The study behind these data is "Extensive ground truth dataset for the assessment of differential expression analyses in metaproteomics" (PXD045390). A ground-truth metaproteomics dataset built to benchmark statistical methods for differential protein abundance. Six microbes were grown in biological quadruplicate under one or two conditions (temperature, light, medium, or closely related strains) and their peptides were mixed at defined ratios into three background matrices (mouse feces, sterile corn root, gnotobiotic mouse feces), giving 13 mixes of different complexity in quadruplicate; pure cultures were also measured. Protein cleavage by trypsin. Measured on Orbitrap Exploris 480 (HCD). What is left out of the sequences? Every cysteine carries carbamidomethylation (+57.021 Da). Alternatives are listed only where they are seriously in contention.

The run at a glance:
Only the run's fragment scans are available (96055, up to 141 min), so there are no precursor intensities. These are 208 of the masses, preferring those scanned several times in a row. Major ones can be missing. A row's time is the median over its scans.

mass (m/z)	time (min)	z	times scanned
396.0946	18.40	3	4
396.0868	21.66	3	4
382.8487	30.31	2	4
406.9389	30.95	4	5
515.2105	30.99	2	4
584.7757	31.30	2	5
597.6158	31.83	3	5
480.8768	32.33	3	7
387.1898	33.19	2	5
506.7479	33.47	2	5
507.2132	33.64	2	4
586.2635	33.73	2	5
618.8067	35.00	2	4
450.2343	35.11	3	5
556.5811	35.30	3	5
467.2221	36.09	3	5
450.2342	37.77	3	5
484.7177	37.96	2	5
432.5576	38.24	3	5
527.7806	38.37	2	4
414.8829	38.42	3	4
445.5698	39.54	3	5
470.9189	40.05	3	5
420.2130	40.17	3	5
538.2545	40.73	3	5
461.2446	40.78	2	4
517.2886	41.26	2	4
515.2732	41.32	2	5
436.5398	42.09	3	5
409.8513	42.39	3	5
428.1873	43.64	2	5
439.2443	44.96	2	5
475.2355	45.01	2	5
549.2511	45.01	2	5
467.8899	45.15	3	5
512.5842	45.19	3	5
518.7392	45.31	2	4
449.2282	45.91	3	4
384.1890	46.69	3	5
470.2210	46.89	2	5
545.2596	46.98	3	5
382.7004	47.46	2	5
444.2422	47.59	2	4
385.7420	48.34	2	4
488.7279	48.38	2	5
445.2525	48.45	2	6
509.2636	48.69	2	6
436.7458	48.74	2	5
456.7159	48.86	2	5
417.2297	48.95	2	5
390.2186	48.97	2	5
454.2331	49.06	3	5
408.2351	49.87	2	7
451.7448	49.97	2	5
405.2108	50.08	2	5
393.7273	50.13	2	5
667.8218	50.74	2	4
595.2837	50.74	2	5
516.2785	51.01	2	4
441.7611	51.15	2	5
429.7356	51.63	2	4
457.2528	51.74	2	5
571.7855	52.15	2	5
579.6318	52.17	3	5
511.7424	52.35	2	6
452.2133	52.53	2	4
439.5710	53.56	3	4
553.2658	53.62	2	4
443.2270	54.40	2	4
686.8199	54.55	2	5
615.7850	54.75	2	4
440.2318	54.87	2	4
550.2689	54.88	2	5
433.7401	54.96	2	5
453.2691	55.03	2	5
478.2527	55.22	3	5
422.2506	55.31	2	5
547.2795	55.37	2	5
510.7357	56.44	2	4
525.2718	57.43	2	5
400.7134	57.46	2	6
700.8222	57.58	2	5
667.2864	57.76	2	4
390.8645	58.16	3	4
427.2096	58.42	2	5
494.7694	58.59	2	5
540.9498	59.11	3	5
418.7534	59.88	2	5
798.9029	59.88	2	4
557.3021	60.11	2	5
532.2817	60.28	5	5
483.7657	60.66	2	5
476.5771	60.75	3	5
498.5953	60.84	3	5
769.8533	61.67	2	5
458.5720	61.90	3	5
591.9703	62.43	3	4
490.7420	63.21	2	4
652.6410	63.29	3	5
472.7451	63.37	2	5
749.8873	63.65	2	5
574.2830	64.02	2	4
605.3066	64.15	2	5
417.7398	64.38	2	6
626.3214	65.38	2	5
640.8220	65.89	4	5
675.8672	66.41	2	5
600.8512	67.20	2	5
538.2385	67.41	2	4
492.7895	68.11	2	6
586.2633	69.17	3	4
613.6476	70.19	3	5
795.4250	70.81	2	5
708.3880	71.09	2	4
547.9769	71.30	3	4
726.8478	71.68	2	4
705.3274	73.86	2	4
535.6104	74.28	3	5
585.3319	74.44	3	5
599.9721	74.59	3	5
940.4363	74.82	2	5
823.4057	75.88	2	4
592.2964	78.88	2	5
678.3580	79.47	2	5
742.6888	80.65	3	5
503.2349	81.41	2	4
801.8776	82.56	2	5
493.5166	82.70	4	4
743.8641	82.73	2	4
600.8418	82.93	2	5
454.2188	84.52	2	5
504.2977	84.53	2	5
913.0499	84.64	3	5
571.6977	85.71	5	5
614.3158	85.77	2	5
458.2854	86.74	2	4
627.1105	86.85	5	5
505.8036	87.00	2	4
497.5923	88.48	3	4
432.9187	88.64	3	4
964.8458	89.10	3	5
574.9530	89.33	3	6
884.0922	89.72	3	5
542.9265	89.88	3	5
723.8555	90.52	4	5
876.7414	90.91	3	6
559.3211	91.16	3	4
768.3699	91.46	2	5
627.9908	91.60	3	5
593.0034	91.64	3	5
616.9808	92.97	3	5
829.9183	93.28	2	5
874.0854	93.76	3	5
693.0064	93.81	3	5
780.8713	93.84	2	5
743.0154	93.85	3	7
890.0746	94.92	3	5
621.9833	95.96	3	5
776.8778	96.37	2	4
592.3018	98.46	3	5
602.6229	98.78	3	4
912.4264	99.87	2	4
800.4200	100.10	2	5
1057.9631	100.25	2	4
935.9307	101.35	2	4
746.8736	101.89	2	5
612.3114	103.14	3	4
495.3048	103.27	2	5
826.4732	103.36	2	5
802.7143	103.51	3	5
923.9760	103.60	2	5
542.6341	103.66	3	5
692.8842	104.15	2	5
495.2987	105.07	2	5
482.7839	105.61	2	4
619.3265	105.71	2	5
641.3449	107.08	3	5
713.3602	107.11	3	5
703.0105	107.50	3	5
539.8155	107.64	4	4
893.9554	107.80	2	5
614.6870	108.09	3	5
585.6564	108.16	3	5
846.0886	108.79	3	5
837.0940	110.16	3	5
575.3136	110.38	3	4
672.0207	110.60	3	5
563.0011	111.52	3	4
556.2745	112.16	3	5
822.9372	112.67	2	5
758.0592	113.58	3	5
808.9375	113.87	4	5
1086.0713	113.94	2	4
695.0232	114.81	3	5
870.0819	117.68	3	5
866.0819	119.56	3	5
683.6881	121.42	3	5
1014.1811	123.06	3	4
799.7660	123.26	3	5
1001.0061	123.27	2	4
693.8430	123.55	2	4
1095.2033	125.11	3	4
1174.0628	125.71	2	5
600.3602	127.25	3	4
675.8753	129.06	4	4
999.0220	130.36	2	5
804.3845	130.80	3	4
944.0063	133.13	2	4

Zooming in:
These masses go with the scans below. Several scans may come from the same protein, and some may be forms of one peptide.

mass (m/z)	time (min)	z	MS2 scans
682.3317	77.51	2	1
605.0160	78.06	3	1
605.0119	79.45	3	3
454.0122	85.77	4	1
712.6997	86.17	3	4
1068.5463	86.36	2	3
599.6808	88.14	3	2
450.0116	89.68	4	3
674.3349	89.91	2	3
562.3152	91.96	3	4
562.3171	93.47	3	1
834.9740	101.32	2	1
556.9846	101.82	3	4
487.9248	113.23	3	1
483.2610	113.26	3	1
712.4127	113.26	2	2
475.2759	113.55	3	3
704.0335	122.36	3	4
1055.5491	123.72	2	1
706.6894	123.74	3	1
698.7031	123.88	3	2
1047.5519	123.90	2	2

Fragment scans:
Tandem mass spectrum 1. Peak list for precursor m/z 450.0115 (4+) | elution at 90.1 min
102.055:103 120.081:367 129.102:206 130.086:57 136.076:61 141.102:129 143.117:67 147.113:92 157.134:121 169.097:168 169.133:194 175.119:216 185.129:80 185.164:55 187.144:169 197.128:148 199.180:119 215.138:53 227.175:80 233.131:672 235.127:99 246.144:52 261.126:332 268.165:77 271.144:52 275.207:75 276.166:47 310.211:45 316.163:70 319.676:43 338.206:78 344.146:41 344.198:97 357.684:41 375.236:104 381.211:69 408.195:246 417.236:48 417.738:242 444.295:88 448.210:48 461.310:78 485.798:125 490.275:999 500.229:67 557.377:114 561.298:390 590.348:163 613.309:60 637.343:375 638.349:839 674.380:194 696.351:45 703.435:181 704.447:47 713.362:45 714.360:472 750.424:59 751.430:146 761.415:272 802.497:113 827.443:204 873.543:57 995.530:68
Peak labels: y1 +K 147.113 | y2 +K 275.207 | y4 +SV 461.310 | y5 +E 590.348 | y6 +I 703.435 | y7 +V 802.497 | y8 +A 873.543 | y9 2+ +P 485.798 | b2 +TI 215.138 | b6 714.360 | b6 2+ 357.684 | b7 +L 827.443 | b9 +PA 995.530 | y1-H2O 129.102 | y1-NH3 130.086 | b2-H2O 197.128 | b6-H2O 696.351 | a2 187.144 | internal-PAV 268.165 | internal-RPMD 500.229 | Imm-E 102.055
Ranked matches:
1. TIRPMDLPAVIESVKK (99%)
From: Pyruvate dehydrogenase E1 component subunit beta (pdhB, Q1MH33, Rhizobium johnstonii)
Likely co-fragmented peptide: M[+15.9949]LFPFAR, 2+, precursor 449.24. Ions: y1 175.119 | b2 261.126 | b3 408.195 | y4 490.275 | y5 637.343 | y6 750.424

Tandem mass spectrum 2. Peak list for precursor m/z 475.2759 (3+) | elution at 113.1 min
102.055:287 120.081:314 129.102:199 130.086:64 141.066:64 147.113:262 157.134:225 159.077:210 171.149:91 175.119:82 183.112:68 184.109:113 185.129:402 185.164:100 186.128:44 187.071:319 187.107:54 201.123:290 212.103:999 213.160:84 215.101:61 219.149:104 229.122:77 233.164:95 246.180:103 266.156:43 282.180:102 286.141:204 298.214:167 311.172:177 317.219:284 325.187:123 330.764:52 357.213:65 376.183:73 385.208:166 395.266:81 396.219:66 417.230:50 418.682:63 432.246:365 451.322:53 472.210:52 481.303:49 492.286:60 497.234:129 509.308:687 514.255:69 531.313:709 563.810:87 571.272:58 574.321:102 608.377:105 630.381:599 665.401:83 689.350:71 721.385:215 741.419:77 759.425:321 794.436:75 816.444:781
Peak labels: y1 +K 147.113 | y2 +V 246.180 | y3 +A 317.219 | y4 +D 432.246 | y5 +V 531.313 | y6 +V 630.381 | y7 +E 759.425 | y8 +G 816.444 | y11 2+ +PNV 563.810 | b2 +LA 185.129 | b3 +L 298.214 | b4 +P 395.266 | b5 +N 509.308 | b6 +V 608.377 | b7 +G 665.401 | b8 +E 794.436 | y1-H2O 129.102 | y1-NH3 130.086 | y7-H2O 741.419 | b5-NH3 492.286 | a2 157.134 | internal-GE-CO 159.077 | internal-PN-CO 184.109 | internal-GE 187.071 | internal-VD-CO 187.107 | internal-PN 212.103 | internal-VD 215.101 | internal-ALP 282.180 | internal-VGE 286.141 | internal-PNV 311.172 | internal-LPN 325.187 | internal-VGEV 385.208 | internal-PNVGE 497.234 | Imm-E 102.055
Ranked matches:
1. LALPNVGEVVDAVK (99%)
From: Pyruvate dehydrogenase E1 component subunit beta (pdhB, Q1MH33, Rhizobium johnstonii)

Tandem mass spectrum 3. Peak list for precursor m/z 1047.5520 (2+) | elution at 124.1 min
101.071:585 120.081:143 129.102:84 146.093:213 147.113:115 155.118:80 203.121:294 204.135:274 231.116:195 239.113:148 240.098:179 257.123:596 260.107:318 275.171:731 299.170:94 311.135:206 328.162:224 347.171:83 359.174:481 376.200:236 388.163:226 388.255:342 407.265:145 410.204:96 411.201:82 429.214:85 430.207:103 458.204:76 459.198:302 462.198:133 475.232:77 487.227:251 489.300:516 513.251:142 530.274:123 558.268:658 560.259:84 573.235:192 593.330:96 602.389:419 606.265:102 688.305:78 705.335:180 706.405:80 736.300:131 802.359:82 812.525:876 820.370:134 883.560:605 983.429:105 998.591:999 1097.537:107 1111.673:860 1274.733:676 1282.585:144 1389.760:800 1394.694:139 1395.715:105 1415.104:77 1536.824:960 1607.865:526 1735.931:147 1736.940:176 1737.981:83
Peak labels: y1 +K 147.113 | y2 +G 204.135 | y3 +A 275.171 | y4 +I 388.255 | y5 +T 489.300 | y6 +L 602.389 | y8 +PI 812.525 | y9 +A 883.560 | y10 +D 998.591 | y11 +L 1111.673 | y12 +Y 1274.733 | y13 +D 1389.760 | y14 +F 1536.824 | y15 +A 1607.865 | y16 +Q 1735.931 | b2 +VM 231.116 | b3 +Q 359.174 | b4 +Q 487.227 | b5 +A 558.268 | b6 +F 705.335 | b7 +D 820.370 | b8 +Y 983.429 | b11 +LDA 1282.585 | y1-H2O 129.102 | b6-NH3 688.305 | b7-H2O 802.359 | a2 203.121 | a5 530.274 | internal-QQ 257.123 | internal-MQ 260.107 | internal-QQA 328.162 | internal-QAF 347.171 | internal-MQQ 388.163 | internal-MQQA 459.198 | internal-QAFD 462.198 | internal-QQAF 475.232 | Imm-Q 101.071 | Imm-F 120.081 | y16 M+1 1736.940
Ranked matches:
1. VMQQAFDYLDAPILTIAGK (99%)
From: Pyruvate dehydrogenase E1 component subunit beta (pdhB, Q1MH33, Rhizobium johnstonii)

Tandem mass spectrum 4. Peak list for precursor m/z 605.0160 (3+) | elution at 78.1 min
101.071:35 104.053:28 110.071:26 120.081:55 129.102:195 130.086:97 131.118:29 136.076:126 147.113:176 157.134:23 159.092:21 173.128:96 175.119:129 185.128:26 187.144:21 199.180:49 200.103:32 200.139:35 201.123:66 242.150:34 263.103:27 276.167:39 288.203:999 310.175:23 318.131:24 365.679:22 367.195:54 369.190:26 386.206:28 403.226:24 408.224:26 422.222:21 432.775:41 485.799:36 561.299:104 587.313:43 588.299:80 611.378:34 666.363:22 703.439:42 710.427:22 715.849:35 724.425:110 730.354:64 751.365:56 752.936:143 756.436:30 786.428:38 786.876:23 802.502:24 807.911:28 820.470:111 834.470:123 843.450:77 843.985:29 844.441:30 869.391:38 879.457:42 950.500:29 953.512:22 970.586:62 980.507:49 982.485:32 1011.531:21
Relative to scan 1, this peptide measures about 16.01 Da heavier. The peaks in common include that scan's y1, y6, y7 and y9 2+. Moved by the same mass, divided by the ion's charge: that scan's b6 to 730.354, b6 2+ to 365.679, b7 to 843.450, b9 to 1011.531.
Peak labels: y1 +K 147.113 | y6 703.439 | y7 +V 802.502 | y9 +PA 970.586 | y9 2+ 485.799 | b6 730.354 | b6 2+ 365.679 | b7 +L 843.450 | b7 2+ 422.222 | b9 +PA 1011.531 | y1-H2O 129.102 | y1-NH3 130.086 | a2 187.144 | Imm-M 104.053
Ranked matches:
1. TIRPM[+15.9949]DLPAVIESVKK (90%)
From: Pyruvate dehydrogenase E1 component subunit beta (pdhB, Q1MH33, Rhizobium johnstonii)

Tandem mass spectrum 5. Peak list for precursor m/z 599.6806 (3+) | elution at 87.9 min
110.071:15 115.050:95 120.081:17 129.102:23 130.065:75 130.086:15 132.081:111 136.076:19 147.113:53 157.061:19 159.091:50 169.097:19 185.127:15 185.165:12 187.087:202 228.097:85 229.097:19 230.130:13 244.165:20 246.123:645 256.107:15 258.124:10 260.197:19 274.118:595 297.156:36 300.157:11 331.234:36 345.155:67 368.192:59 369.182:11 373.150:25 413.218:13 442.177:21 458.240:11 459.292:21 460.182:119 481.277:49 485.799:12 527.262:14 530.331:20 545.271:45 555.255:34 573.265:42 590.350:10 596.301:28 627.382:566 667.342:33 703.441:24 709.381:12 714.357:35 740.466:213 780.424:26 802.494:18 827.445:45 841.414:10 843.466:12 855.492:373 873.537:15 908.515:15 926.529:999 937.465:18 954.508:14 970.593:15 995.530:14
Same neutral mass as scan 1, at another charge, but 2 min earlier. Shared peaks include that scan's b7, b9, y1, y5, y6, y7, y8 and y9 2+.
Peak labels: y1 +K 147.113 | y5 590.350 | y6 +I 703.441 | y7 +V 802.494 | y8 +A 873.537 | y9 +P 970.593 | y9 2+ 485.799 | b6 714.357 | b7 +L 827.445 | b9 +PA 995.530 | y1-H2O 129.102 | y1-NH3 130.086
Ranked matches:
1. TIRPMDLPAVIESVKK (90%)
From: Pyruvate dehydrogenase E1 component subunit beta (pdhB, Q1MH33, Rhizobium johnstonii)

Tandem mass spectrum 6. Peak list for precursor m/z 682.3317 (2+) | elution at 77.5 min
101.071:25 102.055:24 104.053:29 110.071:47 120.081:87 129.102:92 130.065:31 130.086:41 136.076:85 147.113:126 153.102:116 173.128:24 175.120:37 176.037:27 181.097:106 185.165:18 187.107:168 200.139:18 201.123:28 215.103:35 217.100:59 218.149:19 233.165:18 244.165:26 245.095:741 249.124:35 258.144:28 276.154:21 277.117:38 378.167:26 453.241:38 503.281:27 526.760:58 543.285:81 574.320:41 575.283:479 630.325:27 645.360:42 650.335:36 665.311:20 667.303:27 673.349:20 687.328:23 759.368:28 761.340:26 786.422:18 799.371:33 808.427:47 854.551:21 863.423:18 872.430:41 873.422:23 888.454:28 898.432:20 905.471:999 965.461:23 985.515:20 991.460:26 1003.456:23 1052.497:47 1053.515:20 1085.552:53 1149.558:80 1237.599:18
Peak labels: y1 +K 147.113 | y2 +E 276.154 | y4 +NL 503.281 | y5 +A 574.320 | y6 +A 645.360 | y7 +Y 808.427 | y8 +P 905.471 | y8 2+ 453.241 | y9 +M[+15.9949] 1052.497 | y9 2+ 526.760 | y10 +P 1149.558 | y10 2+ 575.283 | b2 +DV 215.103 | y1-H2O 129.102 | y1-NH3 130.086 | y2-H2O 258.144 | y8-NH3 888.454 | y10-CH4SO 2+ 543.285 | a2 187.107 | precursor-CH4SO 2+ 650.335 | internal-PM[+15.9949]-CO 217.100 | internal-PM[+15.9949] 245.095 | internal-PYAANL 630.325 | Imm-E 102.055 | Imm-M 104.053 | Imm-Y 136.076
Ranked matches:
1. DVPM[+15.9949]PYAANLEK (99%)
From: Pyruvate dehydrogenase E1 component subunit beta (pdhB, Q1MH33, Rhizobium johnstonii)

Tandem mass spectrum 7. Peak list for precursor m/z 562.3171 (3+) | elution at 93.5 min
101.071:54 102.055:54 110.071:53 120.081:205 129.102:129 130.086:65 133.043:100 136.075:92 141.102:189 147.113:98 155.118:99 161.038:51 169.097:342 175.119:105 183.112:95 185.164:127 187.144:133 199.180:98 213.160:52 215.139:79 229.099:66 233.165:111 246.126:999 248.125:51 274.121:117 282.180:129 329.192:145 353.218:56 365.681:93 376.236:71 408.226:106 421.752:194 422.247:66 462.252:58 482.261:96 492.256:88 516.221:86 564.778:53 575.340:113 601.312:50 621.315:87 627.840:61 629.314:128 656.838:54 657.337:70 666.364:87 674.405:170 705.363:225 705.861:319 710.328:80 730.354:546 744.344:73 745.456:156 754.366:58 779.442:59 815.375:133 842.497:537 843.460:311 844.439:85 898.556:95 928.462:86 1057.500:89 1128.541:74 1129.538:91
Against scan 4, this peptide measures about 128.10 Da lighter. The peaks in common include scan 4's b6, b6 2+ and y1. Shifted by that mass, divided by the ion's charge: scan 4's y6 to 575.340 (y5 here), y7 to 674.405 (y6 here), y9 to 842.497 (y8 here), y9 2+ to 421.752 (y8 2+ here).
Peak labels: y1 +K 147.113 | y4 +ESV 462.252 | y5 +I 575.340 | y6 +V 674.405 | y8 +PA 842.497 | y8 2+ 421.752 | b2 +TI 215.139 | b6 730.354 | b6 2+ 365.681 | y1-H2O 129.102 | y1-NH3 130.086 | y6-NH3 2+ 329.192 | b7-CH4SO 779.442 | a2 187.144 | internal-LPA 282.180 | internal-RPM[+15.9949]D 516.221 | Imm-E 102.055
Ranked matches:
1. TIRPM[+15.9949]DLPAVIESVK (99%)
From: Pyruvate dehydrogenase E1 component subunit beta (pdhB, Q1MH33, Rhizobium johnstonii)

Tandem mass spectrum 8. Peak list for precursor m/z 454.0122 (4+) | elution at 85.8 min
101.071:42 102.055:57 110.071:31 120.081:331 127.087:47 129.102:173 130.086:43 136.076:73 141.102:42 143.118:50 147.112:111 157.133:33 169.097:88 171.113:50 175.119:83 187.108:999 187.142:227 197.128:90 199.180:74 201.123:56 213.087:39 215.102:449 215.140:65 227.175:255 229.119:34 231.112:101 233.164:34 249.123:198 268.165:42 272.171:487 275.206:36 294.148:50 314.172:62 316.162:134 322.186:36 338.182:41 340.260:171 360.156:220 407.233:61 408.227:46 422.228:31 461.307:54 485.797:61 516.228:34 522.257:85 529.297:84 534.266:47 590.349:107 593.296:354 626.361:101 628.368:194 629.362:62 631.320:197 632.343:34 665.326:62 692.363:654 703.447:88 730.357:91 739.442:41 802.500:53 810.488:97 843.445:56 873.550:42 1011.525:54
Same neutral mass as scan 4, in a different charge state, but 8 min later. Recurring here: scan 4's b6, b7, b7 2+, b9, y1, y6, y7 and y9 2+.
Peak labels: y1 +K 147.112 | y2 +K 275.206 | y4 +SV 461.307 | y5 +E 590.349 | y6 +I 703.447 | y7 +V 802.500 | y8 +A 873.550 | y9 2+ +P 485.797 | b2 +TI 215.140 | b6 730.357 | b7 +L 843.445 | b7 2+ 422.228 | b9 +PA 1011.525 | y1-H2O 129.102 | y1-NH3 130.086 | b2-H2O 197.128 | a2 187.142 | Imm-E 102.055
Ranked matches:
1. TIRPM[+15.9949]DLPAVIESVKK (99%)
From: Pyruvate dehydrogenase E1 component subunit beta (pdhB, Q1MH33, Rhizobium johnstonii)

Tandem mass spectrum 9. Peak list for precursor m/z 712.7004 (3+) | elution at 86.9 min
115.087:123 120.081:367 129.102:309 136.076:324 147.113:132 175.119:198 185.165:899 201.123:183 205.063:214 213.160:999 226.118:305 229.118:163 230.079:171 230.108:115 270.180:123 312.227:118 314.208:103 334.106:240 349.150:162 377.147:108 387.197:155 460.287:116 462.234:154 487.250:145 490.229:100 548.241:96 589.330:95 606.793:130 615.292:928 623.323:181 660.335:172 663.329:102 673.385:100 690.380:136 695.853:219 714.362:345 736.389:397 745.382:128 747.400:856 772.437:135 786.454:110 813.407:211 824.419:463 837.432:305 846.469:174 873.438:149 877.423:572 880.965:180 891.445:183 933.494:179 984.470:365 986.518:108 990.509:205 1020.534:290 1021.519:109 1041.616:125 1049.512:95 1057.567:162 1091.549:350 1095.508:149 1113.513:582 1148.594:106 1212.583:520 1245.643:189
Peak labels: y1 +R 175.119 | y4 +IAT 460.287 | y5 +E 589.330 | y6 +T 690.380 | y7 +G 747.400 | y8 +V 846.469 | y9 +S 933.494 | y10 +S 1020.534 | y11 +Q 1148.594 | y12 +P 1245.643 | y12 2+ 623.323 | b2 +LV 213.160 | b3 +T 314.208 | b8 891.445 | y13-H2O 2+ 695.853 | b8-H2O 873.438 | a2 185.165 | Imm-Y 136.076
Ranked matches:
1. LVTVEEGYPQSSVGTEIATR (99%)
From: Pyruvate dehydrogenase E1 component subunit beta (pdhB, Q1MH33, Rhizobium johnstonii)
Likely co-fragmented peptide: VLVEM[+15.9949]TPYDLTK, 2+, precursor 712.87. Ions: y1 147.113 | b3 312.227 | y6 736.389 | y7 837.432 | y8 984.470 | y9 1113.513 | y10 1212.583

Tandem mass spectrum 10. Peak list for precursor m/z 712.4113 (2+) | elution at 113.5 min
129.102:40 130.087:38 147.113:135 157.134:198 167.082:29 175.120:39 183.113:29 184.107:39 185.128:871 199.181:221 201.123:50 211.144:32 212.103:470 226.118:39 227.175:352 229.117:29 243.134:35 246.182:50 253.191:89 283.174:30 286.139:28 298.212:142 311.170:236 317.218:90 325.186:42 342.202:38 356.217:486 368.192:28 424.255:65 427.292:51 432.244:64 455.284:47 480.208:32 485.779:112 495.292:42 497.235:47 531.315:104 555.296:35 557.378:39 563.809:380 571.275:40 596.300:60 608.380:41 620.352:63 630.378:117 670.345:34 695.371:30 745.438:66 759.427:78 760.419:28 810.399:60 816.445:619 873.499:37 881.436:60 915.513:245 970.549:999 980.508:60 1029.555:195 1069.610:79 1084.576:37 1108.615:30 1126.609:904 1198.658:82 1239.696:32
The same neutral mass as scan 2, in a different charge state and at about the same time. Recurring here: scan 2's y2, y3, y4, y5, y6, y7, y8 and y11 2+.
Peak labels: y1 +K 147.113 | y2 +V 246.182 | y3 +A 317.218 | y4 +D 432.244 | y5 +V 531.315 | y6 +V 630.378 | y7 +E 759.427 | y8 +G 816.445 | y9 +V 915.513 | y10 +N 1029.555 | y11 +P 1126.609 | y11 2+ 563.809 | y12 +L 1239.696 | y12 2+ 620.352 | b2 +LA 185.128 | b3 +L 298.212 | b6 +PNV 608.380 | y1-H2O 129.102 | y1-NH3 130.087 | y11-NH3 2+ 555.296 | a2 157.134 | internal-PN-CO 184.107 | internal-EV-CO 201.123 | internal-LP 211.144 | internal-PN 212.103 | internal-EV 229.117 | internal-VGE 286.139 | internal-PNV 311.170 | internal-LPN 325.186 | internal-PNVG 368.192 | internal-LPNV 424.255 | internal-PNVGE 497.235 | internal-PNVGEV 596.300
Ranked matches:
1. LALPNVGEVVDAVK (99%)
From: Pyruvate dehydrogenase E1 component subunit beta (pdhB, Q1MH33, Rhizobium johnstonii)

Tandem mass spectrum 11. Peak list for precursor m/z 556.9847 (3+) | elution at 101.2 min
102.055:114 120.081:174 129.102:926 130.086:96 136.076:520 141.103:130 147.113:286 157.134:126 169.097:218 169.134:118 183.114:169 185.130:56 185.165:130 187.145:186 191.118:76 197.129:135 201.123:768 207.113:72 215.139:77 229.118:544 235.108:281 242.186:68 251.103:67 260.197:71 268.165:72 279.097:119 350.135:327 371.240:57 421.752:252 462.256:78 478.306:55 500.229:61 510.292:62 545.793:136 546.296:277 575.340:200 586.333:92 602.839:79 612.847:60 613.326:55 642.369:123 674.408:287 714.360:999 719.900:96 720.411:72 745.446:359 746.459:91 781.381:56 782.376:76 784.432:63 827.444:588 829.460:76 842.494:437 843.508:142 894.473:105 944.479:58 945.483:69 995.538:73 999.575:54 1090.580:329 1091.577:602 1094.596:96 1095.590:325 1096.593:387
Compared with scan 7, the neutral mass is about 16.00 Da lighter. The peaks in common include that scan's b2, y1, y4, y5, y6, y8 and y8 2+. Shifted by that mass: scan 7's b6 to 714.360.
Peak labels: y1 +K 147.113 | y4 +ESV 462.256 | y5 +I 575.340 | y6 +V 674.408 | y7 +A 745.446 | y8 +P 842.494 | y8 2+ 421.752 | b2 +TI 215.139 | b3 +R 371.240 | b6 +PMD 714.360 | b7 +L 827.444 | b9 +PA 995.538 | b10 +V 1094.596 | y1-H2O 129.102 | y1-NH3 130.086 | b2-H2O 197.129 | a2 187.145 | internal-PAV 268.165 | internal-RPMD 500.229 | internal-PAVIE 510.292 | Imm-E 102.055
Ranked matches:
1. TIRPMDLPAVIESVK (99%)
From: Pyruvate dehydrogenase E1 component subunit beta (pdhB, Q1MH33, Rhizobium johnstonii)

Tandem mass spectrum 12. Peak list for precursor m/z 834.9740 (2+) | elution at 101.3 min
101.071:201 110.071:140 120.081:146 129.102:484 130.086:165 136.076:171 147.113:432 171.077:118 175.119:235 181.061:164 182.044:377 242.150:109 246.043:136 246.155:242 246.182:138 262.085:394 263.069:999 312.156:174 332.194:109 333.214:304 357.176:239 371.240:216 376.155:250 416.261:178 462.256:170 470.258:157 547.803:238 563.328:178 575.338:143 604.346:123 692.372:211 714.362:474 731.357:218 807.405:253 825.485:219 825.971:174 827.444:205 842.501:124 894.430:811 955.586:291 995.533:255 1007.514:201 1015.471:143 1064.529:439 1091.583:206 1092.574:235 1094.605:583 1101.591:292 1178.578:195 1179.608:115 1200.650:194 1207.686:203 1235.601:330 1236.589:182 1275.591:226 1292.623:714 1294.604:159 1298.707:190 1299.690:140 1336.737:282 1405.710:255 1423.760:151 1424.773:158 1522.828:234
The same neutral mass as scan 11, in a different charge state and at about the same time. The peaks in common include scan 11's b6, b7, b9, b10, y1, y4, y5 and y8.
Peak labels: y1 +K 147.113 | y2 +V 246.182 | y3 +S 333.214 | y4 +E 462.256 | y5 +I 575.338 | y8 +PAV 842.501 | y9 +L 955.586 | y12 +PMD 1298.707 | b3 +TIR 371.240 | b6 +PMD 714.362 | b7 +L 827.444 | b9 +PA 995.533 | b10 +V 1094.605 | b10 2+ 547.803 | b11 +I 1207.686 | b11 2+ 604.346 | b12 +E 1336.737 | b13 +S 1423.760 | b14 +V 1522.828 | y1-H2O 129.102 | y1-NH3 130.086 | precursor-H2O 2+ 825.971 | b13 M+1 1424.773
Ranked matches:
1. TIRPMDLPAVIESVK (99%)
From: Pyruvate dehydrogenase E1 component subunit beta (pdhB, Q1MH33, Rhizobium johnstonii)

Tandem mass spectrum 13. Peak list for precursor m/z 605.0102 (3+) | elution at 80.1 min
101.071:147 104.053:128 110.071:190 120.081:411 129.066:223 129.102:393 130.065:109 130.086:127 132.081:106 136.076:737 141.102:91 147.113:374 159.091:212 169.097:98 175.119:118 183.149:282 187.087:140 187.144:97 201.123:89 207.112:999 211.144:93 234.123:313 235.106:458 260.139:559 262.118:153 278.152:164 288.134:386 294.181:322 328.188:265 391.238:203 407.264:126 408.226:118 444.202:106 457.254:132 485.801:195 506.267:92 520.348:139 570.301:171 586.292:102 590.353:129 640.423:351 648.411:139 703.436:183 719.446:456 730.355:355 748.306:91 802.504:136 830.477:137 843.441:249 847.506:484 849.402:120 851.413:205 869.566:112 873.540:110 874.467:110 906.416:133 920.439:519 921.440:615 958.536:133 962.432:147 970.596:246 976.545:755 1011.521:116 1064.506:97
The same neutral mass as scan 8, in a different charge state, but 6 min earlier. Recurring here: scan 8's b7, b9, y1, y5, y6, y7, y8 and y9 2+.
Peak labels: y1 +K 147.113 | y5 590.353 | y6 +I 703.436 | y7 +V 802.504 | y8 +A 873.540 | y9 +P 970.596 | y9 2+ 485.801 | b6 730.355 | b7 +L 843.441 | b9 +PA 1011.521 | b9 2+ 506.267 | y1-H2O 129.102 | y1-NH3 130.086 | a2 187.144 | Imm-M 104.053
Ranked matches:
1. TIRPM[+15.9949]DLPAVIESVKK (90%)
From: Pyruvate dehydrogenase E1 component subunit beta (pdhB, Q1MH33, Rhizobium johnstonii)
Likely co-fragmented peptide: AYEQAQLIFK, 2+, precursor 605.83. Ions: b2 235.106 | y2 294.181 | y3 407.264 | y4 520.348 | y5 648.411 | y6 719.446 | y7 847.506 | y8 976.545

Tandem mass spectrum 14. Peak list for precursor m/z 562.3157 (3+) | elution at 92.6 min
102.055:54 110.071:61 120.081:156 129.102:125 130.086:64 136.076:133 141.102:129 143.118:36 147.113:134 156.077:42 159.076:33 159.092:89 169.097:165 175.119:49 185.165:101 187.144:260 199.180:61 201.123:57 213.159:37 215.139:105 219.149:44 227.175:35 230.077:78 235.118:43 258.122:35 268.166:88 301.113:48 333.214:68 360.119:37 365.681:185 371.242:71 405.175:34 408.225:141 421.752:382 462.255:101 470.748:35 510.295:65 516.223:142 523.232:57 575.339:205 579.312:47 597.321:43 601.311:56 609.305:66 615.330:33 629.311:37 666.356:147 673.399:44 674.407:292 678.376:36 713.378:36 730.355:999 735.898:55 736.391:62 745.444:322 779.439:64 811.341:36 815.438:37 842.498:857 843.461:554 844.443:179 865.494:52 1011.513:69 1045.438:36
Same precursor as scan 7. Shared peaks include that scan's b6, b6 2+, y1, y4, y5, y6, y8 and y8 2+.
Peak labels: y1 +K 147.113 | y3 +SV 333.214 | y4 +E 462.255 | y5 +I 575.339 | y6 +V 674.407 | y7 +A 745.444 | y8 +P 842.498 | y8 2+ 421.752 | y13 2+ 735.898 | b2 +TI 215.139 | b3 +R 371.242 | b5 +PM[+15.9949] 615.330 | b6 +D 730.355 | b6 2+ 365.681 | b8 2+ +LP 470.748 | y1-H2O 129.102 | y1-NH3 130.086 | b5-H2O 597.321 | b6-CH4SO 666.356 | b7-CH4SO 779.439 | a2 187.144 | internal-PA-CO 141.102 | internal-PA 169.097 | internal-VI-CO 185.165 | internal-VI 213.159 | internal-PAV 268.166 | internal-PM[+15.9949]D 360.119 | internal-PAVIE 510.295 | internal-RPM[+15.9949]D 516.223 | Imm-E 102.055
Ranked matches:
1. TIRPM[+15.9949]DLPAVIESVK (99%)
From: Pyruvate dehydrogenase E1 component subunit beta (pdhB, Q1MH33, Rhizobium johnstonii)

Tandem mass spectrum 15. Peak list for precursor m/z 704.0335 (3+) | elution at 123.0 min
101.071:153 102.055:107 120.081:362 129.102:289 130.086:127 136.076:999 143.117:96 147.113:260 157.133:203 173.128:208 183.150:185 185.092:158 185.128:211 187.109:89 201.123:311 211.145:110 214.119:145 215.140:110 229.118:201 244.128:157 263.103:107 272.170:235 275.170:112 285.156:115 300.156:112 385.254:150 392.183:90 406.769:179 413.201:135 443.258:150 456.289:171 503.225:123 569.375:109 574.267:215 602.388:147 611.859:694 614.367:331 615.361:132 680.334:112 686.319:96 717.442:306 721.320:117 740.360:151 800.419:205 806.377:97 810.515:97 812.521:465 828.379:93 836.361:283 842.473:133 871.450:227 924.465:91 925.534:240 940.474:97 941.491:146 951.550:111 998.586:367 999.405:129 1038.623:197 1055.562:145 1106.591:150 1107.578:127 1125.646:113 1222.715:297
Relative to scan 3, the neutral mass is about 15.99 Da heavier. The peaks in common include that scan's y1, y3, y6, y8 and y10. Moved by the same mass: scan 3's b4 to 503.225, b5 to 574.267, b6 to 721.320, b7 to 836.361, b8 to 999.405.
Peak labels: y1 +K 147.113 | y3 +AG 275.170 | y6 +LTI 602.388 | y8 +PI 812.521 | y8 2+ 406.769 | y10 +DA 998.586 | b4 503.225 | b5 +A 574.267 | b6 +F 721.320 | b7 +D 836.361 | b8 +Y 999.405 | y1-H2O 129.102 | y1-NH3 130.086 | y2-NH3 187.109 | internal-LDA 300.156 | internal-DYL 392.183 | Imm-Q 101.071 | Imm-F 120.081 | Imm-Y 136.076
Ranked matches:
1. VM[+15.9949]QQAFDYLDAPILTIAGK (99%)
From: Pyruvate dehydrogenase E1 component subunit beta (pdhB, Q1MH33, Rhizobium johnstonii)
Likely co-fragmented peptide: ALPSLDQLLALPR, 2+, precursor 703.92. Ions: b2 185.128 | y2 272.170 | y3 385.254 | y4 456.289 | y5 569.375 | y7 810.515 | b9 951.550 | y9 1038.623 | y11 1222.715

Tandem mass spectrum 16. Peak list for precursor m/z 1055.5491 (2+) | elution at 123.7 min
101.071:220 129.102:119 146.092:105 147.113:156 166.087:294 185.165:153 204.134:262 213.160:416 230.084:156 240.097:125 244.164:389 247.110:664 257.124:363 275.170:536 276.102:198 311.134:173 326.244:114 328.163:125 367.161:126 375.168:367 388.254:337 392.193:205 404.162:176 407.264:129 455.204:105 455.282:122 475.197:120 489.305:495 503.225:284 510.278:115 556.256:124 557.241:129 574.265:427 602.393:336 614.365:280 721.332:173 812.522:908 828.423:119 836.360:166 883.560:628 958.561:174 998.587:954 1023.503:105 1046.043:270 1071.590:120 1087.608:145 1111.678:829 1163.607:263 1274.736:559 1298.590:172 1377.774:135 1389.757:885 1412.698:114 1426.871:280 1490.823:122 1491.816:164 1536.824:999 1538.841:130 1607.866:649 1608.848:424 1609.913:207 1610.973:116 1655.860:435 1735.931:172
Same neutral mass as scan 15, in a different charge state. Recurring here: scan 15's b5, b6, b7, y1, y3, y6, y8 and y10.
Peak labels: y1 +K 147.113 | y2 +G 204.134 | y3 +A 275.170 | y4 +I 388.254 | y5 +T 489.305 | y6 +L 602.393 | y8 +PI 812.522 | y9 +A 883.560 | y10 +D 998.587 | y11 +L 1111.678 | y12 +Y 1274.736 | y13 +D 1389.757 | y14 +F 1536.824 | y15 +A 1607.866 | y16 +Q 1735.931 | b2 +VM[+15.9949] 247.110 | b3 +Q 375.168 | b4 +Q 503.225 | b5 +A 574.265 | b6 +F 721.332 | b7 +D 836.360 | y1-H2O 129.102 | b5-H2O 556.256 | b5-NH3 557.241 | internal-QQ 257.124 | internal-M[+15.9949]Q 276.102 | internal-QQA 328.163 | internal-M[+15.9949]QQ 404.162 | internal-M[+15.9949]QQA 475.197 | Imm-Q 101.071
Ranked matches:
1. VM[+15.9949]QQAFDYLDAPILTIAGK (99%)
From: Pyruvate dehydrogenase E1 component subunit beta (pdhB, Q1MH33, Rhizobium johnstonii)

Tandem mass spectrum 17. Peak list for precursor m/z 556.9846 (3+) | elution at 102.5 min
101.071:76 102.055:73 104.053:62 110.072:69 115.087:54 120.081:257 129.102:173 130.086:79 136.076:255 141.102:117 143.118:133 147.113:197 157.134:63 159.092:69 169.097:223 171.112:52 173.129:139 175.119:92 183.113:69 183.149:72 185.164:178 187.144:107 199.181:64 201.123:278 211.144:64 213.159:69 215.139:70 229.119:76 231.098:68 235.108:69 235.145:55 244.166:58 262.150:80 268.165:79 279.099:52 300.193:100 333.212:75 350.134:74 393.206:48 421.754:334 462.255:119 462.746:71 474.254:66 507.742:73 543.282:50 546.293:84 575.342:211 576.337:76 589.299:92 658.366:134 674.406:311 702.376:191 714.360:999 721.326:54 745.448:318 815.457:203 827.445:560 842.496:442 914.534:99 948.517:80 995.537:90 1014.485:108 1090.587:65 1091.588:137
Same precursor as scan 11. Recurring here: scan 11's b9, y1, y4, y5, y6, y7, y8 and y8 2+.
Peak labels: y1 +K 147.113 | y3 +SV 333.212 | y4 +E 462.255 | y5 +I 575.342 | y6 +V 674.406 | y7 +A 745.448 | y8 +P 842.496 | y8 2+ 421.754 | b2 +TI 215.139 | b6 714.360 | b7 +L 827.445 | b8 2+ +P 462.746 | b9 +A 995.537 | y1-H2O 129.102 | y1-NH3 130.086 | a2 187.144 | internal-PA-CO 141.102 | internal-AV-CO 143.118 | internal-PA 169.097 | internal-AV 171.112 | internal-LP-CO 183.149 | internal-VI-CO 185.164 | internal-DL-CO 201.123 | internal-LP 211.144 | internal-VI 213.159 | internal-DL 229.119 | internal-PAV 268.165 | Imm-E 102.055 | Imm-M 104.053
Ranked matches:
1. TIRPMDLPAVIESVK (99%)
From: Pyruvate dehydrogenase E1 component subunit beta (pdhB, Q1MH33, Rhizobium johnstonii)

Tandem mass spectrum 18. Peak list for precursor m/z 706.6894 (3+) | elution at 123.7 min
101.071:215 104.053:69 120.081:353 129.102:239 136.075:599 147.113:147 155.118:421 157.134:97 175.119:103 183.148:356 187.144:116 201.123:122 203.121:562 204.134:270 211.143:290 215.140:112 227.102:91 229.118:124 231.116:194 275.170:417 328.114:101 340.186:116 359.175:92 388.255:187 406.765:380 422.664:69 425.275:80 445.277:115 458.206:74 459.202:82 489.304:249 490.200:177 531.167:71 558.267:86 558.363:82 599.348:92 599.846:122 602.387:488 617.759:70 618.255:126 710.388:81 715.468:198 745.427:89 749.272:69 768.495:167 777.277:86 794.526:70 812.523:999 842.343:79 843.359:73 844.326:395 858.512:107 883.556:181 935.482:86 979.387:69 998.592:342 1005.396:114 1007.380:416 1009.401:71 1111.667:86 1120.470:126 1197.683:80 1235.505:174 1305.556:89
Relative to scan 3, this peptide measures about 23.96 Da heavier. Recurring here: that scan's y3, y4, y5, y6, y8, y9, y10 and y11. Shifted by that mass: that scan's b7 to 844.326, b8 to 1007.380.
Peak labels: y1 +K 147.113 | y2 +G 204.134 | y3 +A 275.170 | y4 +I 388.255 | y5 +T 489.304 | y6 +L 602.387 | y7 +I 715.468 | y8 +P 812.523 | y8 2+ 406.765 | y9 +A 883.556 | y10 +D 998.592 | y11 +L 1111.667 | b2 +VM 231.116 | b3 +Q 359.175 | b5 +QA 558.267 | b7 +FD[+23.9581] 844.326 | b8 +Y 1007.380 | b9 +L 1120.470 | b10 +D 1235.505 | y1-H2O 129.102 | y8-H2O 794.526 | y17-H2O 2+ 935.482 | a2 203.121 | a8 979.387 | internal-PI-CO 183.148 | internal-LT-CO 187.144 | internal-LD-CO 201.123 | internal-PI 211.143 | internal-LT 215.140 | internal-LD 229.118 | internal-PILT 425.275 | internal-MQQA 459.202 | internal-D[+23.9581]YLD 531.167 | Imm-Q 101.071 | Imm-M 104.053 | Imm-F 120.081 | Imm-Y 136.075
Ranked matches:
1. VMQQAFDYLDAPILTIAGK + an aluminium ion in place of three protons (+23.958 Da) (site open) (90%)
From: Pyruvate dehydrogenase E1 component subunit beta (pdhB, Q1MH33, Rhizobium johnstonii)

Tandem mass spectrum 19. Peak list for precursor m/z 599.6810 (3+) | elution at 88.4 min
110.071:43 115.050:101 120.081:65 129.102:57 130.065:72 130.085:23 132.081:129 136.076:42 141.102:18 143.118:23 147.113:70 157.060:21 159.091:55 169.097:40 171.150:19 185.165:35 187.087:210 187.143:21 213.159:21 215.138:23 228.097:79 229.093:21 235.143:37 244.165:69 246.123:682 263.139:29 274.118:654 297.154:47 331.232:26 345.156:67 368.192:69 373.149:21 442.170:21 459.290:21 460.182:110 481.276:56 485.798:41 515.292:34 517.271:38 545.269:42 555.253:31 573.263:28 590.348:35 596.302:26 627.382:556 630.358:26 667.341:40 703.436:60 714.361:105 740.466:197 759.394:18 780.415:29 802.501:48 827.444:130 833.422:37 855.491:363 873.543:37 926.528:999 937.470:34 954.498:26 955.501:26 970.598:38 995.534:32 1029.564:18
Same precursor as scan 5 and at about the same time. The peaks in common include that scan's b9, y1, y5, y6, y7, y8, y9 and y9 2+.
Peak labels: y1 +K 147.113 | y5 590.348 | y6 +I 703.436 | y7 +V 802.501 | y8 +A 873.543 | y9 +P 970.598 | y9 2+ 485.798 | b2 +TI 215.138 | b6 714.361 | b7 +L 827.444 | b9 +PA 995.534 | y1-H2O 129.102 | y1-NH3 130.085 | a2 187.143
Ranked matches:
1. TIRPMDLPAVIESVKK (90%)
From: Pyruvate dehydrogenase E1 component subunit beta (pdhB, Q1MH33, Rhizobium johnstonii)

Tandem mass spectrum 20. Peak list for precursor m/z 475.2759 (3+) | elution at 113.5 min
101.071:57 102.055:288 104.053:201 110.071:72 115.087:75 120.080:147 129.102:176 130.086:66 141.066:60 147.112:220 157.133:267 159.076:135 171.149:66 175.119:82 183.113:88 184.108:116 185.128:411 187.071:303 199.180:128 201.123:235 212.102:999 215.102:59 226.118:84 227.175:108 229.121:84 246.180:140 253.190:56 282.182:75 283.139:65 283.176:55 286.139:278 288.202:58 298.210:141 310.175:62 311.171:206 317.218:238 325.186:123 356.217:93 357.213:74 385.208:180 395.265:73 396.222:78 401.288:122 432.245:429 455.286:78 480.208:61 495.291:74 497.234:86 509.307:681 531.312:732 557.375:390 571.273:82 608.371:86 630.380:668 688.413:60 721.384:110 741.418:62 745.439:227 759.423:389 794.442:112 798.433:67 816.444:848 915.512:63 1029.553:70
The same precursor as scan 2 and at about the same time. Shared peaks include scan 2's y1, y2, y3, y4, y5, y6, y7 and y8.
Peak labels: y1 +K 147.112 | y2 +V 246.180 | y3 +A 317.218 | y4 +D 432.245 | y5 +V 531.312 | y6 +V 630.380 | y7 +E 759.423 | y8 +G 816.444 | y9 +V 915.512 | y10 +N 1029.553 | b2 +LA 185.128 | b3 +L 298.210 | b4 +P 395.265 | b5 +N 509.307 | b6 +V 608.371 | b8 +GE 794.442 | y1-H2O 129.102 | y1-NH3 130.086 | y7-H2O 741.418 | y8-H2O 798.433 | a2 157.133 | internal-GE-CO 159.076 | internal-PN-CO 184.108 | internal-GE 187.071 | internal-PN 212.102 | internal-VD 215.102 | internal-ALP 282.182 | internal-VGE 286.139 | internal-PNV 311.171 | internal-LPN 325.186 | internal-VGEV 385.208 | internal-ALPN 396.222 | internal-PNVGE 497.234 | Imm-E 102.055
Ranked matches:
1. LALPNVGEVVDAVK (99%)
From: Pyruvate dehydrogenase E1 component subunit beta (pdhB, Q1MH33, Rhizobium johnstonii)

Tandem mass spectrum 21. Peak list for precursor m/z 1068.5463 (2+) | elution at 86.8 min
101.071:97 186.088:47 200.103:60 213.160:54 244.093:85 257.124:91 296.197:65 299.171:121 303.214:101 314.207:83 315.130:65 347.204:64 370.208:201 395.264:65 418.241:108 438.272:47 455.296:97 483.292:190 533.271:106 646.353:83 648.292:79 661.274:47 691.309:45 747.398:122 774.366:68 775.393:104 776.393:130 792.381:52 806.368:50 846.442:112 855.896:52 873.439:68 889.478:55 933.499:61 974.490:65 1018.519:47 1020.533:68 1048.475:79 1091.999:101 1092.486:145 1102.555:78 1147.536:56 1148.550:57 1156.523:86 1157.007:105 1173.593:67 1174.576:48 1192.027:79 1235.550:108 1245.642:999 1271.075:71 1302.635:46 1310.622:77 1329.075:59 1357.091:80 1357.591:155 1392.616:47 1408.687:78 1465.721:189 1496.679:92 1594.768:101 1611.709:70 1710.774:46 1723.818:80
Same neutral mass as scan 9, in a different charge state and at about the same time. Recurring here: that scan's b2, b3, y7, y9, y10 and y12.
Peak labels: y3 +ATR 347.204 | y7 747.398 | y9 +SV 933.499 | y10 +S 1020.533 | y12 +PQ 1245.642 | y14 +GY 1465.721 | y15 +E 1594.768 | y16 +E 1723.818 | b2 +LV 213.160 | b3 +T 314.207 | b3-H2O 296.197 | b4-H2O 395.264 | b8-H2O 873.439 | Imm-Q 101.071
Ranked matches:
1. LVTVEEGYPQSSVGTEIATR (99%)
From: Pyruvate dehydrogenase E1 component subunit beta (pdhB, Q1MH33, Rhizobium johnstonii)

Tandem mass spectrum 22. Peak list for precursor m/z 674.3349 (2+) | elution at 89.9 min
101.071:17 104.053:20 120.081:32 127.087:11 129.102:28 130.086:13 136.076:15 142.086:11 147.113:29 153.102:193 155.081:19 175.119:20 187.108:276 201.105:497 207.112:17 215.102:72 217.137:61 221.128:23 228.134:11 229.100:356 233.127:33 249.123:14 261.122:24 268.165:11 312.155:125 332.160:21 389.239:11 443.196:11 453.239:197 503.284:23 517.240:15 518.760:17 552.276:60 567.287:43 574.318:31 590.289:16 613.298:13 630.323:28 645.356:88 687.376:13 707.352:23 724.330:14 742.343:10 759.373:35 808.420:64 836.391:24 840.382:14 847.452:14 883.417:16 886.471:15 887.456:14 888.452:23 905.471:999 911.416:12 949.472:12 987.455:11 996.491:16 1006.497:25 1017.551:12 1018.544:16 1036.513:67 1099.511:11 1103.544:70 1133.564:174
Against scan 6, the neutral mass is about 15.99 Da lighter. Shared peaks include that scan's b2, y1, y4, y5, y6, y7, y8 and y8 2+. Shifted by that mass, divided by the ion's charge: that scan's y9 to 1036.513, y9 2+ to 518.760, y10 to 1133.564, y10 2+ to 567.287.
Peak labels: y1 +K 147.113 | y3 +LE 389.239 | y4 +N 503.284 | y5 +A 574.318 | y6 +A 645.356 | y7 +Y 808.420 | y8 +P 905.471 | y8 2+ 453.239 | y9 +M 1036.513 | y9 2+ 518.760 | y10 +P 1133.564 | y10 2+ 567.287 | b2 +DV 215.102 | b3 +P 312.155 | b4 +M 443.196 | y1-H2O 129.102 | y1-NH3 130.086 | y8-H2O 887.456 | y8-NH3 888.452 | a2 187.108 | internal-PM-CO 201.105 | internal-NL 228.134 | internal-PM 229.100 | internal-PY-CO 233.127 | internal-PY 261.122 | internal-PYA 332.160 | internal-PYAAN 517.240 | internal-PYAANL 630.323 | Imm-M 104.053 | Imm-Y 136.076
Ranked matches:
1. DVPMPYAANLEK (99%)
From: Pyruvate dehydrogenase E1 component subunit beta (pdhB, Q1MH33, Rhizobium johnstonii)

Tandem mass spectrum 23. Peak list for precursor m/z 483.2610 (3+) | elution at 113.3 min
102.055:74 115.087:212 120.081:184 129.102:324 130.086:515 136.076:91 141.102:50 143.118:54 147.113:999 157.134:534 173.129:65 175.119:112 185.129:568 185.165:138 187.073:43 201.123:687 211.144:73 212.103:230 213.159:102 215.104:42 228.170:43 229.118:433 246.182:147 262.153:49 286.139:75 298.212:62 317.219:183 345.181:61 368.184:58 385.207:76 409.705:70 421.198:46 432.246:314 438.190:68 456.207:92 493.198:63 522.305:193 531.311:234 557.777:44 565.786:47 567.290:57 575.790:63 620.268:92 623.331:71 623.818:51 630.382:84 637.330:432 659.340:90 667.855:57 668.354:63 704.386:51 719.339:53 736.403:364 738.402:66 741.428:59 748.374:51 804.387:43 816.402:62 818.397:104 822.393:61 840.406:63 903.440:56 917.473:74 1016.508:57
Relative to scan 10, the neutral mass is about 23.95 Da heavier. The peaks in common include that scan's b2, b3, y1, y2, y3, y4, y5 and y6. Moved by the same mass, divided by the ion's charge: scan 10's y8 to 840.406, y11 2+ to 575.790.
Peak labels: y1 +K 147.113 | y2 +V 246.182 | y3 +A 317.219 | y4 +D 432.246 | y5 +V 531.311 | y6 +V 630.382 | y8 +GE[+23.9581] 840.406 | y11 2+ +PNV 575.790 | y13 2+ +AL 667.855 | b2 +LA 185.129 | b3 +L 298.212 | b8 818.397 | b9 +V 917.473 | y1-H2O 129.102 | y1-NH3 130.086 | y2-H2O 228.170 | y8-H2O 822.393 | y12-H2O 2+ 623.331 | y12-NH3 2+ 623.818 | y13-NH3 2+ 659.340 | a2 157.134 | internal-DA 187.073 | internal-LP 211.144 | internal-PN 212.103 | internal-VD 215.104 | internal-VDA 286.139 | internal-VVDA 385.207 | y13 2+ M+1 668.354
Ranked matches:
1. LALPNVGEVVDAVK, carrying an aluminium ion in place of three protons (+23.958 Da) at an undetermined site (90%)
From: Pyruvate dehydrogenase E1 component subunit beta (pdhB, Q1MH33, Rhizobium johnstonii)

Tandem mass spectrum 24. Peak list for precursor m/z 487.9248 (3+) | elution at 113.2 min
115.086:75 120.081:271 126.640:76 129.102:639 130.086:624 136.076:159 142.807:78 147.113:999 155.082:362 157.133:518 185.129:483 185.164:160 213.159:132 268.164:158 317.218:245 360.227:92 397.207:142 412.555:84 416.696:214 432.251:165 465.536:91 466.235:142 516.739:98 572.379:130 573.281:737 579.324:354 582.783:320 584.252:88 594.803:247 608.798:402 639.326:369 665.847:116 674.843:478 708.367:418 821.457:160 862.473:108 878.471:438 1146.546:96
Peak labels: y1 +K 147.113 | y3 +AV 317.218 | y11 2+ 582.783 | y12 2+ +L 639.326 | y13 2+ +A 674.843 | b2 +LA 185.129 | y1-H2O 129.102 | y1-NH3 130.086 | y11-H2O 1146.546 | a2 157.133
Ranked matches:
1. LALPNVGEVVDAVK with a calcium ion in place of two protons (+37.947 Da); the site is not settled (40%)
From: Pyruvate dehydrogenase E1 component subunit beta (pdhB, Q1MH33, Rhizobium johnstonii), if the peptide is right

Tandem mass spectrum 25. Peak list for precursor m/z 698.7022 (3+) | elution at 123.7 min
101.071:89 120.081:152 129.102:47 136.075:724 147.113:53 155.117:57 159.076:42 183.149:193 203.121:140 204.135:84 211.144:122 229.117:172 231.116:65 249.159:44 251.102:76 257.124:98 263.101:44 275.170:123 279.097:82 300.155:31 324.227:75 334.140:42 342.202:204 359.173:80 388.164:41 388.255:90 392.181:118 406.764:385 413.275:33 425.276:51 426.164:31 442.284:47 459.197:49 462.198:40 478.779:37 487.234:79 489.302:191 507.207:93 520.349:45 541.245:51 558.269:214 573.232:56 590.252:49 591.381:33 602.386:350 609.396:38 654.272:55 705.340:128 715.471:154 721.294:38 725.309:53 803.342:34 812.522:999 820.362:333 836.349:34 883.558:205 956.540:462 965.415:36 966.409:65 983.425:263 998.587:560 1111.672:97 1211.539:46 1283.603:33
The same neutral mass as scan 3, at another charge and at about the same time. Recurring here: scan 3's y3, y4, y5, y6, y8, y9, y10 and y11.
Peak labels: y1 +K 147.113 | y2 +G 204.135 | y3 +A 275.170 | y4 +I 388.255 | y5 +T 489.302 | y6 +L 602.386 | y7 +I 715.471 | y8 +P 812.522 | y8 2+ 406.764 | y9 +A 883.558 | y9 2+ 442.284 | y10 +D 998.587 | y11 +L 1111.672 | b2 +VM 231.116 | b3 +Q 359.173 | b4 +Q 487.234 | b5 +A 558.269 | b6 +F 705.340 | b7 +D 820.362 | b8 +Y 983.425 | b10 +LD 1211.539 | y1-H2O 129.102 | b5-NH3 541.245 | b7-NH3 803.342 | b8-H2O 965.415 | b8-NH3 966.409 | a2 203.121 | internal-PI-CO 183.149 | internal-PI 211.144 | internal-LD 229.117 | internal-DY-CO 251.102 | internal-QQ 257.124 | internal-FD 263.101 | internal-DY 279.097 | internal-LDA 300.155 | internal-PIL 324.227 | internal-AFD 334.140 | internal-MQQ 388.164 | internal-DYL 392.181 | internal-PILT 425.276 | internal-FDY 426.164 | internal-QAFD 462.198 | internal-DYLD 507.207 | internal-PILTIA 609.396 | Imm-Q 101.071 | Imm-F 120.081 | Imm-Y 136.075
Ranked matches:
1. VMQQAFDYLDAPILTIAGK (99%)
From: Pyruvate dehydrogenase E1 component subunit beta (pdhB, Q1MH33, Rhizobium johnstonii)

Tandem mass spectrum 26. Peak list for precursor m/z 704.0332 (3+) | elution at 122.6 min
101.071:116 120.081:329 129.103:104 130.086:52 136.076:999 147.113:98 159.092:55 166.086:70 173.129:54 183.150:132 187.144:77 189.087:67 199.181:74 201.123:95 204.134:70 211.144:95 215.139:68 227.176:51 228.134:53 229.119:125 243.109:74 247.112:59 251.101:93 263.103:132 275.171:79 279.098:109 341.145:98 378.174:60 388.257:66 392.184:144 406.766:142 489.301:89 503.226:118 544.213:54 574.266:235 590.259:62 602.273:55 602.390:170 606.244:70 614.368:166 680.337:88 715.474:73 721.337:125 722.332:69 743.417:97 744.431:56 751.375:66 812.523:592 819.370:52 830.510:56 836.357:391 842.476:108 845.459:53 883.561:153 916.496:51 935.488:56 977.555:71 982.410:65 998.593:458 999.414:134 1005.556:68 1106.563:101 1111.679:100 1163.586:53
Same precursor as scan 15 and at about the same time. Recurring here: that scan's b7, b8, y1, y3, y6, y8, y8 2+ and y10.
Peak labels: y1 +K 147.113 | y2 +G 204.134 | y3 +A 275.171 | y4 +I 388.257 | y5 +T 489.301 | y6 +L 602.390 | y7 +I 715.474 | y8 +P 812.523 | y8 2+ 406.766 | y9 +A 883.561 | y10 +D 998.593 | y11 +L 1111.679 | b2 +VM[+15.9949] 247.112 | b4 +QQ 503.226 | b5 +A 574.266 | b6 +F 721.337 | b7 +D 836.357 | b8 +Y 999.414 | y1-H2O 129.103 | y1-NH3 130.086 | b8-NH3 982.410 | internal-PI-CO 183.150 | internal-LT-CO 187.144 | internal-IL-CO 199.181 | internal-LD-CO 201.123 | internal-PI 211.144 | internal-LT 215.139 | internal-IL 227.176 | internal-LD 229.119 | internal-DY-CO 251.101 | internal-FD 263.103 | internal-DY 279.098 | internal-DYL 392.184 | Imm-Q 101.071 | Imm-F 120.081 | Imm-Y 136.076
Ranked matches:
1. VM[+15.9949]QQAFDYLDAPILTIAGK (99%)
From: Pyruvate dehydrogenase E1 component subunit beta (pdhB, Q1MH33, Rhizobium johnstonii)

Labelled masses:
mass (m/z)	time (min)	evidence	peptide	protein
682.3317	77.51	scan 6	DVPM[+15.9949]PYAANLEK	pdhB
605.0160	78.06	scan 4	TIRPM[+15.9949]DLPAVIESVKK	pdhB
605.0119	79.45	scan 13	TIRPM[+15.9949]DLPAVIESVKK	pdhB
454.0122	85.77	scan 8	TIRPM[+15.9949]DLPAVIESVKK	pdhB
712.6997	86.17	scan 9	LVTVEEGYPQSSVGTEIATR	pdhB
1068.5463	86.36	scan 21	LVTVEEGYPQSSVGTEIATR	pdhB
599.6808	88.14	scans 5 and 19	TIRPMDLPAVIESVKK	pdhB
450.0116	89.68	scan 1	TIRPMDLPAVIESVKK	pdhB
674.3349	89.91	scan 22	DVPMPYAANLEK	pdhB
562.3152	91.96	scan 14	TIRPM[+15.9949]DLPAVIESVK	pdhB
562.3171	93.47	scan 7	TIRPM[+15.9949]DLPAVIESVK	pdhB
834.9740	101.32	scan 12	TIRPMDLPAVIESVK	pdhB
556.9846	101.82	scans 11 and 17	TIRPMDLPAVIESVK	pdhB
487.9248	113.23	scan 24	LALPNVGEVVDAVK plus a calcium ion in place of two protons (+37.947 Da), site not determined (only a guess)	pdhB, if the peptide is right
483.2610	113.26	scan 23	LALPNVGEVVDAVK, carrying an aluminium ion in place of three protons (+23.958 Da) at an undetermined site	pdhB
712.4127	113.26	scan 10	LALPNVGEVVDAVK	pdhB
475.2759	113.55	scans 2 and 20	LALPNVGEVVDAVK	pdhB
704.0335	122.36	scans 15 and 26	VM[+15.9949]QQAFDYLDAPILTIAGK	pdhB
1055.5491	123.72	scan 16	VM[+15.9949]QQAFDYLDAPILTIAGK	pdhB
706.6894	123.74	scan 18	VMQQAFDYLDAPILTIAGK with an aluminium ion in place of three protons (+23.958 Da) (unlocalised)	pdhB
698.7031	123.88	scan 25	VMQQAFDYLDAPILTIAGK	pdhB
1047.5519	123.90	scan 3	VMQQAFDYLDAPILTIAGK	pdhB

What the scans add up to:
- Scans 1, 2, 3, 4, 5, 6, 7, 8, 9, 10, 11, 12, 13, 14, 15, 16, 17, 18, 19, 20, 21, 22, 23, 25 and 26: 6 peptides of Pyruvate dehydrogenase E1 component subunit beta (pdhB, Q1MH33, Rhizobium johnstonii). These scans cover residues 375-390 and 394-458 of its 463 residues. Scan 24 may belong here too.